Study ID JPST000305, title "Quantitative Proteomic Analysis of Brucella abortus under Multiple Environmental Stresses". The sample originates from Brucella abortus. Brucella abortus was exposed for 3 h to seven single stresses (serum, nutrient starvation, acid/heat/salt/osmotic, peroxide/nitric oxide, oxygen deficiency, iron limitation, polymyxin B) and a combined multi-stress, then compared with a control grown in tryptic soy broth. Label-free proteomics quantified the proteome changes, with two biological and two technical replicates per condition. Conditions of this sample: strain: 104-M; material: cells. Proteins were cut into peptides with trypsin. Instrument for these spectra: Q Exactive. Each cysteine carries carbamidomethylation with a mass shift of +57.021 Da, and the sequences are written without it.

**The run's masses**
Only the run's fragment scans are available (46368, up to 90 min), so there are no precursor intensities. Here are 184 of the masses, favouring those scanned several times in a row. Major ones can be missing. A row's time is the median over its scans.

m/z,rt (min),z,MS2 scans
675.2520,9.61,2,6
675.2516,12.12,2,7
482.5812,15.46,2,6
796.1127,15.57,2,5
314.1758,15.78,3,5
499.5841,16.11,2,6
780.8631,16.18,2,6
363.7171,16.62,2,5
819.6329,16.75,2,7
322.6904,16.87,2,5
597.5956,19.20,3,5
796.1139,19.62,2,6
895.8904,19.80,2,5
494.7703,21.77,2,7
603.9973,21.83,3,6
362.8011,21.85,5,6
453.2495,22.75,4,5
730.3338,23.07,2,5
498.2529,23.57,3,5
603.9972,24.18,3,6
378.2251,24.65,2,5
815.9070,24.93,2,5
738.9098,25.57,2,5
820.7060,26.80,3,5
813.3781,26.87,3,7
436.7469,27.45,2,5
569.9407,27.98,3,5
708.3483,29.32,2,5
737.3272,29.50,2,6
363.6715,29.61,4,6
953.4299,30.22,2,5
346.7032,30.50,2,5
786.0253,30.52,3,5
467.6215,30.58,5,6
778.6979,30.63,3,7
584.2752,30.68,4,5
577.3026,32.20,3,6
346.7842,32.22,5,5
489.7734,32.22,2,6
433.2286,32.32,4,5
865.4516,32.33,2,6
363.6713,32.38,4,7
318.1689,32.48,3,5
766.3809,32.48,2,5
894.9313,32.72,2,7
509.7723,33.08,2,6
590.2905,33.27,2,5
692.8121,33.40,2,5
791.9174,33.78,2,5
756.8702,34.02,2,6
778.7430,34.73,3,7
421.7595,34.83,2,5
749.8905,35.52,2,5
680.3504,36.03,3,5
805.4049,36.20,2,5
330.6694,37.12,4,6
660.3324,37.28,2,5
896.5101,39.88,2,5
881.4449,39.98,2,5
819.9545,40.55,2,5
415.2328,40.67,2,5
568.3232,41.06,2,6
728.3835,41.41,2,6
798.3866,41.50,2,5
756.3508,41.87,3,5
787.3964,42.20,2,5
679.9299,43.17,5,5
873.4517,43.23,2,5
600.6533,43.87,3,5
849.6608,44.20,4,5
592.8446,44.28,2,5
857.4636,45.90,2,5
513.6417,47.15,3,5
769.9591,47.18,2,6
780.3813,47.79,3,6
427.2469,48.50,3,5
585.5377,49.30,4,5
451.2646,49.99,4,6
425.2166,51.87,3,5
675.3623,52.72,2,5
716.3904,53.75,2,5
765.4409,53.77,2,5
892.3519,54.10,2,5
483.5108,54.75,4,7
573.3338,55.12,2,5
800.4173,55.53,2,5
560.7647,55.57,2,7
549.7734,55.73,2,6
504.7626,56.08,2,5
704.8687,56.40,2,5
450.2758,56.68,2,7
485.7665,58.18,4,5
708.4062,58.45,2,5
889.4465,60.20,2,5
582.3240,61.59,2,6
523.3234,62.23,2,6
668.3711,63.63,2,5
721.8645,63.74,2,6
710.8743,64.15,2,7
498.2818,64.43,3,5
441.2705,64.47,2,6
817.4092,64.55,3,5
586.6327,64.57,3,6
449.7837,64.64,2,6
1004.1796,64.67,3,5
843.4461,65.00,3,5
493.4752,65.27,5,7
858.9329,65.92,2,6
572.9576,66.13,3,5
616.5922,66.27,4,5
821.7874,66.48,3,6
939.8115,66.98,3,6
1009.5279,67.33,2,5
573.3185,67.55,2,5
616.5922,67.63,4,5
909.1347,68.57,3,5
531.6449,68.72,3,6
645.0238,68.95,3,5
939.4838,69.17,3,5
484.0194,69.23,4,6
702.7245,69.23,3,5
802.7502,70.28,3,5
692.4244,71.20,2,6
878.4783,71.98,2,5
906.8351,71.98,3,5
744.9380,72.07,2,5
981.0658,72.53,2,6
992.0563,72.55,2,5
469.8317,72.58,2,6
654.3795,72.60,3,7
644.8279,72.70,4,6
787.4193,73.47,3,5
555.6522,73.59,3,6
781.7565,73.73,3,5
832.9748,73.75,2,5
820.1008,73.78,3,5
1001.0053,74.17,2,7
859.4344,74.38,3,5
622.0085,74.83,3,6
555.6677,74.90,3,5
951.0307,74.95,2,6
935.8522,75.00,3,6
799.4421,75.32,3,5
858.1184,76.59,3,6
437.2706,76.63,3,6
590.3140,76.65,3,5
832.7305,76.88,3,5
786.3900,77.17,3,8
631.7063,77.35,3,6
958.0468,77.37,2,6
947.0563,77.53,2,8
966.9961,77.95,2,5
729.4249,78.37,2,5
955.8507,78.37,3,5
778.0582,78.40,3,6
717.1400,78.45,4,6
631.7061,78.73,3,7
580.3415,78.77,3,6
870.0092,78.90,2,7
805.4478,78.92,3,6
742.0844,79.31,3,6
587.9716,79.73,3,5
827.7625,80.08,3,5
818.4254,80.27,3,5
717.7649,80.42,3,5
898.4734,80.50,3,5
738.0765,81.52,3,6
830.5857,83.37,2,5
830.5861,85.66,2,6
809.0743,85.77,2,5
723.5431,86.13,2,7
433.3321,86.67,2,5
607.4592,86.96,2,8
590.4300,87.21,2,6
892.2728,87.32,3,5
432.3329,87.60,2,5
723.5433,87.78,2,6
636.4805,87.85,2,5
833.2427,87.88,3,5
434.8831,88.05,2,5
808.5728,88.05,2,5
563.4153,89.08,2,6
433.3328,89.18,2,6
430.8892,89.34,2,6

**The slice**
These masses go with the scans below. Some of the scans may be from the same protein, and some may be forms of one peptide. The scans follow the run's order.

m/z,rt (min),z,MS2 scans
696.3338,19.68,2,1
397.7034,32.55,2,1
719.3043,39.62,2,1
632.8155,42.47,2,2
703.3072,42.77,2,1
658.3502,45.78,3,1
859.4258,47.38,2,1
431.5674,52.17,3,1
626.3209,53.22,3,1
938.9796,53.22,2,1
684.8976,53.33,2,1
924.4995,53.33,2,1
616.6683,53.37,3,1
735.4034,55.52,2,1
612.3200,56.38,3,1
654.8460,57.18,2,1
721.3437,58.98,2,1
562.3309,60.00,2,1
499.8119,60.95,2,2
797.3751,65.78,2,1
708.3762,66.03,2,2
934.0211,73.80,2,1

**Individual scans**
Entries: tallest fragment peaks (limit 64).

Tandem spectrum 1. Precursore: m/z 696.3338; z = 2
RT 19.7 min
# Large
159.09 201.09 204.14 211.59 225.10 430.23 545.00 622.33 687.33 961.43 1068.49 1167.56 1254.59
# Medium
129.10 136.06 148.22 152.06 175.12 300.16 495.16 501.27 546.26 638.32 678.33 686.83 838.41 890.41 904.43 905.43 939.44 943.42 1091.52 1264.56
Interpreted peaks:
175.12 → y1
622.33 → y5
838.41 → y7
939.44 → y8
1068.49 → y9
1167.56 → y10
1254.59 → y11
225.10 → b2
687.33 → prec-H2O++
Call: HSVETTDNAYVR
Certainty: very high, 99%
Probable second peptide in the scan: EAVWHEHAPEGK [z=2] - b2 201.09, y2 204.14, b3 300.16, y4 430.23, y5 501.27, y8 904.43

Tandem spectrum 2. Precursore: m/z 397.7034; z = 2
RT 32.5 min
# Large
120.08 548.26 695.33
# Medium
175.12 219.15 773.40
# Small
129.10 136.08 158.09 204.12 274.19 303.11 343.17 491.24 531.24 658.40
Interpreted peaks:
175.12 → y1
491.24 → y4
548.26 → y5
695.33 → y6
158.09 → y1-NH3
343.17 → y3-NH3
531.24 → b5-H2O
219.15 → a2
303.11 → int. GMN
120.08 → Imm-F
Call: VFGMNAR
Certainty: very high, 99%

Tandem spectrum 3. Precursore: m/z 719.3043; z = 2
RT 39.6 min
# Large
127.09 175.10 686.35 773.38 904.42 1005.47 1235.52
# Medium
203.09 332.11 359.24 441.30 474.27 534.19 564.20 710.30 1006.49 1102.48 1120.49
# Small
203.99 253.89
Interpreted peaks:
359.24 → y3
474.27 → y4
686.35 → y6
773.38 → y7
904.42 → y8
1005.47 → y9
1120.49 → y10
1235.52 → y11
203.09 → b2
534.19 → b5
1102.48 → y10-H2O
710.30 → prec-H2O++
332.11 → int. DDT
Call: AMDDTMSPDDAIR
Certainty: very high, 99%

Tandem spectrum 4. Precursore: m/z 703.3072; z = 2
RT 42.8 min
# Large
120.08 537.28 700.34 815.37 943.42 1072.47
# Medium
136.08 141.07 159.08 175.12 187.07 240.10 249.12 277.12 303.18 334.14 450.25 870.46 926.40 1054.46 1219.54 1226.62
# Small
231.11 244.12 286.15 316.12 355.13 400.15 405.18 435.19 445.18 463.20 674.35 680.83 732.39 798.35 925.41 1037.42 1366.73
Interpreted peaks:
175.12 → y1
303.18 → y2
450.25 → y3
537.28 → y4
700.34 → y5
815.37 → y6
943.42 → y7
1072.47 → y8
1219.54 → y9
187.07 → b2
334.14 → b3
286.15 → y2-NH3
798.35 → y6-NH3
925.41 → y7-H2O
926.40 → y7-NH3
1054.46 → y8-H2O
445.18 → b4-H2O
159.08 → a2
249.12 → int. EF-CO
277.12 → int. EF
405.18 → int. FEQ
120.08 → Imm-F
136.08 → Imm-Y
Call: GEFEQDYSFQR
Certainty: very high, 99%

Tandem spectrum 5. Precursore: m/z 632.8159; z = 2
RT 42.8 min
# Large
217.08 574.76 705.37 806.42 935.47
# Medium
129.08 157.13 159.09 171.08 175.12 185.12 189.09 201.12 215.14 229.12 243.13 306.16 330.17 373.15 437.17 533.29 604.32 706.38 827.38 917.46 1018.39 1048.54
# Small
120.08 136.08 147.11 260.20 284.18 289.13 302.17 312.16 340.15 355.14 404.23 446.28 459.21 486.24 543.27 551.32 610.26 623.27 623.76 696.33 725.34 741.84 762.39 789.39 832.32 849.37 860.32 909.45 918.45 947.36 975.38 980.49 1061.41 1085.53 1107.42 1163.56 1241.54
Interpreted peaks:
175.12 → y1
306.16 → y2
533.29 → y4
604.32 → y5
705.37 → y6
806.42 → y7
935.47 → y8
1048.54 → y9
1163.56 → y10
217.08 → b2
330.17 → b3
459.21 → b4
289.13 → y2-NH3
789.39 → y7-NH3
917.46 → y8-H2O
918.45 → y8-NH3
312.16 → b3-H2O
189.09 → a2
302.17 → a3
201.12 → int. DL-CO
215.14 → int. LE-CO
229.12 → int. DL
243.13 → int. LE
Call: TDLETTANIMR
Certainty: very high, 99%

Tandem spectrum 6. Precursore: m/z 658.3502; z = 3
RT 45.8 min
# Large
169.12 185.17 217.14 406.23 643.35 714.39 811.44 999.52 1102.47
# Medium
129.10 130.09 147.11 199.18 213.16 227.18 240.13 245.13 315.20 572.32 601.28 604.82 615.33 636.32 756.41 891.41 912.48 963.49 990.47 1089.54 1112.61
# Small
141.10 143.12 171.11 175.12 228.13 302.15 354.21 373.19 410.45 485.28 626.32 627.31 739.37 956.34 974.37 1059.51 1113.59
Interpreted peaks: no ion series assigned
Call: not identified

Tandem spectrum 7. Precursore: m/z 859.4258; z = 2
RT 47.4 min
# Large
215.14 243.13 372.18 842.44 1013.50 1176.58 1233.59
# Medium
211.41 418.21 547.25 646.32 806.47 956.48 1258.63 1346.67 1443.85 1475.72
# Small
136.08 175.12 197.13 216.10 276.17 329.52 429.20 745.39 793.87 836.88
Interpreted peaks:
175.12 → y1
418.21 → y4
547.25 → y5
646.32 → y6
745.39 → y7
842.44 → y8
956.48 → y9
1013.50 → y10
1176.58 → y11
1233.59 → y12
1346.67 → y13
1475.72 → y14
243.13 → b2
372.18 → b3
215.14 → a2
197.13 → int. PV
429.20 → int. EELG
136.08 → Imm-Y
Call: LEELGYGNPVVEGEGR
Certainty: very high, 99%

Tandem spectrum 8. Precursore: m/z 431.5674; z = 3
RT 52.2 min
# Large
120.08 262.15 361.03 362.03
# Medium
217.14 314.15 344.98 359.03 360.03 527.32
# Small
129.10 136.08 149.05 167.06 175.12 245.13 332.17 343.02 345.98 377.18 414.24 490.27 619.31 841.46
Interpreted peaks:
175.12 → y1
262.15 → y2
377.18 → y3
490.27 → y4
619.31 → y5
414.24 → b4
527.32 → b5
120.08 → Imm-F
Call: KGDLLFEIDSR
Certainty: very high, 99%

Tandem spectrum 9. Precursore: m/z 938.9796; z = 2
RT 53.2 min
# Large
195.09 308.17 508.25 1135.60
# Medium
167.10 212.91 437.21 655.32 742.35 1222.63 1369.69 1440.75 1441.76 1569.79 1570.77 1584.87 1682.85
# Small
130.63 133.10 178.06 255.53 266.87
Interpreted peaks:
1135.60 → y11
1222.63 → y12
1369.69 → y13
1440.75 → y14
1569.79 → y15
1682.85 → y16
195.09 → b2
308.17 → b3
437.21 → b4
508.25 → b5
655.32 → b6
742.35 → b7
167.10 → a2
1441.76 → y14 isotope
Call: GHIEAFSPATGSEFSVIK
Certainty: high, 90%

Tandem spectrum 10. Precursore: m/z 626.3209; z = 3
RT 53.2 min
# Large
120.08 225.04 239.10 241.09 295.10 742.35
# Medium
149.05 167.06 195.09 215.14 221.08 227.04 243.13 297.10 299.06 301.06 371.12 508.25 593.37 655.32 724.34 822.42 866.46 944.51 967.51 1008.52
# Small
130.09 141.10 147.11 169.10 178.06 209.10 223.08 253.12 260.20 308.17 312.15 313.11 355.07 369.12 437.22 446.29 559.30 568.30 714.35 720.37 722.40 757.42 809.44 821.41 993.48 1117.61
Same neutral mass as scan 9, at another charge and at about the same time. The peaks in common include scan 9's b2, b3, b4, b5, b6 and b7.
Interpreted peaks:
147.11 → y1
260.20 → y2
446.29 → y4
593.37 → y5
722.40 → y6
809.44 → y7
866.46 → y8
967.51 → y9
568.30 → y11++
195.09 → b2
308.17 → b3
437.22 → b4
508.25 → b5
655.32 → b6
742.35 → b7
130.09 → y1-NH3
215.14 → y4-NH3++
559.30 → y11-H2O++
724.34 → b7-H2O
993.48 → b10-H2O
714.35 → a7
120.08 → Imm-F
Call: GHIEAFSPATGSEFSVIK
Certainty: very high, 99%

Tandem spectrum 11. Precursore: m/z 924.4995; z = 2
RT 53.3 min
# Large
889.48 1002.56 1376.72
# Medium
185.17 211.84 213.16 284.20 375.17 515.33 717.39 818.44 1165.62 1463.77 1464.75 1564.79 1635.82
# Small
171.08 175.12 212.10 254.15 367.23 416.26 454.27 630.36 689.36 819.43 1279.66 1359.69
Interpreted peaks:
175.12 → y1
416.26 → y3
515.33 → y4
630.36 → y5
717.39 → y6
818.44 → y7
889.48 → y8
1002.56 → y9
1165.62 → y10
1279.66 → y11
1376.72 → y12
1463.77 → y13
1564.79 → y14
1635.82 → y15
213.16 → b2
284.20 → b3
1359.69 → y12-NH3
367.23 → b4-H2O
454.27 → b5-H2O
185.17 → a2
212.10 → int. PN
375.17 → int. PNY
Call: IVATSPNYLATSDVLQR
Certainty: very high, 99%

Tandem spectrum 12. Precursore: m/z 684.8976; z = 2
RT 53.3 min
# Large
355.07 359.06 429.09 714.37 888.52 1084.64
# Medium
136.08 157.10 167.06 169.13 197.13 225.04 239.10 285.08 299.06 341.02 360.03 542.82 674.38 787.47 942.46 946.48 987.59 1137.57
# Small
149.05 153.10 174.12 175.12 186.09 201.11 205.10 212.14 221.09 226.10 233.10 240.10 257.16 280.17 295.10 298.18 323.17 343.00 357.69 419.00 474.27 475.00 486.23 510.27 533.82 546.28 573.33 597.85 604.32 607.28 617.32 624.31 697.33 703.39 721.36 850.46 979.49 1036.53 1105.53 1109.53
Interpreted peaks:
175.12 → y1
474.27 → y4
573.33 → y5
674.38 → y6
787.47 → y7
888.52 → y8
987.59 → y9
1084.64 → y10
542.82 → y10++
157.10 → b2
533.82 → y10-H2O++
597.85 → y11-H2O++
257.16 → a3
280.17 → int. PVT-H2O
298.18 → int. PVT
Call: VGQPVTLTVDALR
Certainty: very high, 99%
Probable second peptide in the scan: TMTGEFVQFGPR [z=2] - b2 233.10, y5 604.32, y6 703.39, y7 850.46, y10 1137.57

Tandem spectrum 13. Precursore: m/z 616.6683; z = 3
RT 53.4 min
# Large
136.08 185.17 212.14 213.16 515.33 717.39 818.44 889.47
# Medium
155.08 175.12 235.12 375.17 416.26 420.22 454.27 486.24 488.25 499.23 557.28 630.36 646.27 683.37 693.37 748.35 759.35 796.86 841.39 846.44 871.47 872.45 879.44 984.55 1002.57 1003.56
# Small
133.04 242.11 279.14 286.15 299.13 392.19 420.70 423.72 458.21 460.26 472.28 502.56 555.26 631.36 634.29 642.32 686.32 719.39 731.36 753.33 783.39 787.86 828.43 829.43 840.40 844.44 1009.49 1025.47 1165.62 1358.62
Same neutral mass as scan 11, at another charge and at about the same time. Recurring here: scan 11's y3, y4, y5, y6, y7, y8, y9 and y10.
Interpreted peaks:
175.12 → y1
416.26 → y3
515.33 → y4
630.36 → y5
717.39 → y6
818.44 → y7
889.47 → y8
1002.57 → y9
1165.62 → y10
213.16 → b2
472.28 → b5
683.37 → b7
846.44 → b8
286.15 → y2-NH3
871.47 → y8-H2O
872.45 → y8-NH3
984.55 → y9-H2O
454.27 → b5-H2O
828.43 → b8-H2O
185.17 → a2
299.13 → int. SPN
375.17 → int. PNY
488.25 → int. PNYL
136.08 → Imm-Y
Call: IVATSPNYLATSDVLQR
Certainty: very high, 99%

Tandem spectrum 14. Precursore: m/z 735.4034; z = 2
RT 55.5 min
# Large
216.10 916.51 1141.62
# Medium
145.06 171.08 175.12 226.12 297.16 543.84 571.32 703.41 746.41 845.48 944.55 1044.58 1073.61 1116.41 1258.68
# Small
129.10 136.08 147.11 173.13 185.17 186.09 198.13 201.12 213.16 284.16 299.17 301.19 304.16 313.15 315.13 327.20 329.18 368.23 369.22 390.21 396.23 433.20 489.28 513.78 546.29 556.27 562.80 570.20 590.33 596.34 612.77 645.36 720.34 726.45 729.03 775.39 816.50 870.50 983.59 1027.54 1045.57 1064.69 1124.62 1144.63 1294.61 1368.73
Interpreted peaks:
175.12 → y1
304.16 → y2
433.20 → y3
546.29 → y4
645.36 → y5
746.41 → y6
845.48 → y7
916.51 → y8
1141.62 → y10
571.32 → y10++
145.06 → b2
216.10 → b3
329.18 → b4
1027.54 → y9-NH3
513.78 → y9-H2O++
562.80 → y10-NH3++
301.19 → a4
173.13 → int. VT-CO
198.13 → int. PQ-CO
201.12 → int. VT
226.12 → int. PQ
297.16 → int. PQA
299.17 → int. QAV
396.23 → int. PQAV
596.34 → int. PQAVTV
Call: SGALPQAVTVLEER
Certainty: very high, 99%
Probable second peptide in the scan: LVNAEQILTVTNR [z=2] - b2 213.16, b3 327.20, y3 390.21, y4 489.28, y5 590.33, y6 703.41, y7 816.50, y8 944.55, y11 1258.68

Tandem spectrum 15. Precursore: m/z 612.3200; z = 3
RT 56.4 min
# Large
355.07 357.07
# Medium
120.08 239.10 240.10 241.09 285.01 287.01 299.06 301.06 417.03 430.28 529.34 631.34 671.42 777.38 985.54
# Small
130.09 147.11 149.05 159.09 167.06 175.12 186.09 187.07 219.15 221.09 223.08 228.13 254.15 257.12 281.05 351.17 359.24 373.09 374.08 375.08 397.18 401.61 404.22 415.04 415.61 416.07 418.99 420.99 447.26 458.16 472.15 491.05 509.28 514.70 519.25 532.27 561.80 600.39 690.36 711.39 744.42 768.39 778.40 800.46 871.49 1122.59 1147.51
Interpreted peaks:
175.12 → y1
359.24 → y3
430.28 → y4
529.34 → y5
600.39 → y6
671.42 → y7
800.46 → y8
871.49 → y9
985.54 → y10
1122.59 → y11
561.80 → y11++
711.39 → y14++
768.39 → y15++
187.07 → b2
397.18 → b4-NH3
1147.51 → b11-NH3
Call: EGLNADLHNAEAAVALAR
Certainty: very high, 99%

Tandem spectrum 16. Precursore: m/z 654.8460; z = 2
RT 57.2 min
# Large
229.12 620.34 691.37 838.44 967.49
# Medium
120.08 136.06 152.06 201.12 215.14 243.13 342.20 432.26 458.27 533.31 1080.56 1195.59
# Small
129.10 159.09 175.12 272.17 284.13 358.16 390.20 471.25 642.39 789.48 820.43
Interpreted peaks:
175.12 → y1
432.26 → y4
533.31 → y5
620.34 → y6
691.37 → y7
838.44 → y8
967.49 → y9
1080.56 → y10
1195.59 → y11
229.12 → b2
342.20 → b3
471.25 → b4
820.43 → y8-H2O
201.12 → a2
215.14 → int. LE-CO
243.13 → int. LE
358.16 → int. DLE
390.20 → int. LEF
120.08 → Imm-F
Call: LDLEFASTGLSR
Certainty: very high, 99%

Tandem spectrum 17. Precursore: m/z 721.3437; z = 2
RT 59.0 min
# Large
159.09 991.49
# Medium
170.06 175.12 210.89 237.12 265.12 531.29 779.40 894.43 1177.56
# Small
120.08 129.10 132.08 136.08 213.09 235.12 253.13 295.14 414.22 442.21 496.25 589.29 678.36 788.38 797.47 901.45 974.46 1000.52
Interpreted peaks:
175.12 → y1
531.29 → y5
678.36 → y6
779.40 → y7
894.43 → y8
991.49 → y9
496.25 → y9++
1177.56 → y10
589.29 → y10++
265.12 → b2
974.46 → y9-NH3
237.12 → a2
213.09 → int. PD
120.08 → Imm-F
136.08 → Imm-Y
159.09 → Imm-W
Call: TYWPDTFGGIER
Certainty: very high, 99%

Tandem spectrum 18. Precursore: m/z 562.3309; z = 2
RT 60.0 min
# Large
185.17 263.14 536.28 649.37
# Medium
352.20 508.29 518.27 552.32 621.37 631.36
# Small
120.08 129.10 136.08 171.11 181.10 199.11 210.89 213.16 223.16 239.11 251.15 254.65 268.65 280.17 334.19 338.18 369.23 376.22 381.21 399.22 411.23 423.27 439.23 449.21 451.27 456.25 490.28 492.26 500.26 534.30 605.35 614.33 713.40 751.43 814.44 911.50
Interpreted peaks:
263.14 → y2
376.22 → y3
614.33 → y5
713.40 → y6
814.44 → y7
911.50 → y8
456.25 → y8++
213.16 → b2
185.17 → a2
334.19 → int. THI-H2O
338.18 → int. VTH
352.20 → int. THI
399.22 → int. PTVT
439.23 → int. TVTH
451.27 → int. VTHI
536.28 → int. PTVTH
649.37 → int. PTVTHI
120.08 → Imm-F
Call: LVPTVTHIPF
Certainty: very high, 99%

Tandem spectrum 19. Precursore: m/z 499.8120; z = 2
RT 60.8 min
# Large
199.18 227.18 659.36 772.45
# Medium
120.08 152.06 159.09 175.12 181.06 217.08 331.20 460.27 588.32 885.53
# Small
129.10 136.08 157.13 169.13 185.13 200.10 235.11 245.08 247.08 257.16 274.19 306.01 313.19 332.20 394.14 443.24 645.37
Interpreted peaks:
175.12 → y1
274.19 → y2
460.27 → y3
588.32 → y4
659.36 → y5
772.45 → y6
885.53 → y7
227.18 → b2
257.16 → y2-NH3
443.24 → y3-NH3
199.18 → a2
157.13 → int. IA-CO
185.13 → int. IA
200.10 → int. AQ
313.19 → int. IAQ
159.09 → Imm-W
Call: LLIAQWVR
Certainty: very high, 99%

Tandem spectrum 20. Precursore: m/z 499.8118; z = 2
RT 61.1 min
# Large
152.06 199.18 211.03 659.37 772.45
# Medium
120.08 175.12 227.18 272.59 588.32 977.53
Same precursor as scan 19 and at about the same time. Shared peaks include that scan's b2, y1, y4, y5 and y6.
Interpreted peaks:
175.12 → y1
588.32 → y4
659.37 → y5
772.45 → y6
227.18 → b2
199.18 → a2
Call: LLIAQWVR
Certainty: very high, 99%

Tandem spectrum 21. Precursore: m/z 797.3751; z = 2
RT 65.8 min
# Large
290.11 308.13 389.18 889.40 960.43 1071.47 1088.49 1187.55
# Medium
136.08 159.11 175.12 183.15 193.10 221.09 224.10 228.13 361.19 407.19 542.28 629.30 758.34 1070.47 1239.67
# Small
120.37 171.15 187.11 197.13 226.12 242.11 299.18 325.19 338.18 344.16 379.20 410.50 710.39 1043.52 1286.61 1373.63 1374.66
Interpreted peaks:
175.12 → y1
338.18 → y2
542.28 → y4
629.30 → y5
758.34 → y6
889.40 → y7
960.43 → y8
1088.49 → y9
1187.55 → y10
1286.61 → y11
1373.63 → y12
221.09 → b2
308.13 → b3
407.19 → b4
1070.47 → y9-H2O
1071.47 → y9-NH3
290.11 → b3-H2O
389.18 → b4-H2O
193.10 → a2
379.20 → a4
159.11 → int. SV-CO
187.11 → int. SV
228.13 → int. VQ
136.08 → Imm-Y
Call: GYSVVQAMESGFYR
Certainty: very high, 99%

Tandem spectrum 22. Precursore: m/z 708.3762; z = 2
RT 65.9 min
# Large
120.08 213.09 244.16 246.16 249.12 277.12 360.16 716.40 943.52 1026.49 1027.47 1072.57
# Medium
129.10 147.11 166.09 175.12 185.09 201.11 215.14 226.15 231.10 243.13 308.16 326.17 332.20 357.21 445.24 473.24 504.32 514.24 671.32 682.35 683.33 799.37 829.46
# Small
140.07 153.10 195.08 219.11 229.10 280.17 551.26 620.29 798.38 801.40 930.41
Interpreted peaks:
504.32 → y4
716.40 → y6
943.52 → y8
1072.57 → y9
231.10 → b2
129.10 → y1-H2O
226.15 → y2-H2O
213.09 → b2-H2O
326.17 → b3-H2O
682.35 → b6-H2O
683.33 → b6-NH3
360.16 → int. PDF
120.08 → Imm-F
Call: ETLENLPDFLPK
Certainty: high, 90%

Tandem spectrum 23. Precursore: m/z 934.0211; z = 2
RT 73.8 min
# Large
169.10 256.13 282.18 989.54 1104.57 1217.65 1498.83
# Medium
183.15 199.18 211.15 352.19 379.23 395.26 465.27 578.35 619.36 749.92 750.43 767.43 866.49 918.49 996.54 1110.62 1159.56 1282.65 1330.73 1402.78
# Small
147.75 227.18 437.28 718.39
Interpreted peaks:
718.39 → y6
918.49 → y8
989.54 → y9
1104.57 → y10
1217.65 → y11
1330.73 → y12
1498.83 → y14
749.92 → y14++
256.13 → b3
169.10 → int. AP
183.15 → int. PL-CO
199.18 → int. II-CO
211.15 → int. PL
227.18 → int. II
282.18 → int. APL
379.23 → int. APLP
750.43 → y14++ isotope
Call: SAPLPAIIDASINQTLSR
Certainty: high, 90%

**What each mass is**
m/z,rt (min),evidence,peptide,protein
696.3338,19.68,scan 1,HSVETTDNAYVR,HlyD family secretion protein (Q577N2)
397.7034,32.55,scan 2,VFGMNAR,Glycosyl transferase (Q57EJ0)
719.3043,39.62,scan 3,AMDDTMSPDDAIR,secDF
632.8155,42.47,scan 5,TDLETTANIMR,secDF
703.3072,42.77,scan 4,GEFEQDYSFQR,secDF
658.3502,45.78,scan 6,unknown,-
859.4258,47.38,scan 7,LEELGYGNPVVEGEGR,secDF
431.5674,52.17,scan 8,KGDLLFEIDSR,HlyD family secretion protein (Q577N2)
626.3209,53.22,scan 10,GHIEAFSPATGSEFSVIK,HlyD family secretion protein (Q577N2)
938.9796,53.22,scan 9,GHIEAFSPATGSEFSVIK,HlyD family secretion protein (Q577N2)
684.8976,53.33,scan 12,VGQPVTLTVDALR,HlyD family secretion protein (Q577N2)
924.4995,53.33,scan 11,IVATSPNYLATSDVLQR,Glycosyl transferase (Q57EJ0)
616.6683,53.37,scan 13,IVATSPNYLATSDVLQR,Glycosyl transferase (Q57EJ0)
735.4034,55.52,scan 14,SGALPQAVTVLEER,secDF
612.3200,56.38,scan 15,EGLNADLHNAEAAVALAR,HlyD family secretion protein (Q577N2)
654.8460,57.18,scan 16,LDLEFASTGLSR,Glycosyl transferase (Q57EJ0)
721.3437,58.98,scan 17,TYWPDTFGGIER,Glycosyl transferase (Q57EJ0)
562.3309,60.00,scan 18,LVPTVTHIPF,secDF
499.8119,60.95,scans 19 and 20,LLIAQWVR,secDF
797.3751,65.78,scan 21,GYSVVQAMESGFYR,secDF
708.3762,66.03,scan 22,ETLENLPDFLPK,secDF
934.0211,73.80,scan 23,SAPLPAIIDASINQTLSR,secDF

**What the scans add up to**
- Scans 1, 8, 9, 10, 12 and 15: 5 peptides of HlyD family secretion protein (BruAb2_0750, Q577N2). These scans cover residues 35-46, 73-83, 191-208, 265-277 and 283-300 of its 349 residues.
- Scans 2, 11, 13, 16 and 17: 4 peptides of Glycosyl transferase (BruAb1_0563, Q57EJ0). These scans cover residues 9-20, 62-73, 143-159 and 338-344 of its 369 residues.
- Scans 3, 4, 5, 7, 14, 18, 19, 20, 21, 22 and 23: 10 peptides of Protein translocase subunit SecDF (secDF, P0C117). These scans cover residues 31-42, 67-77, 80-95, 125-137, 253-266, 361-374, 425-432, 446-455, 554-564 and 664-681 of its 758 residues.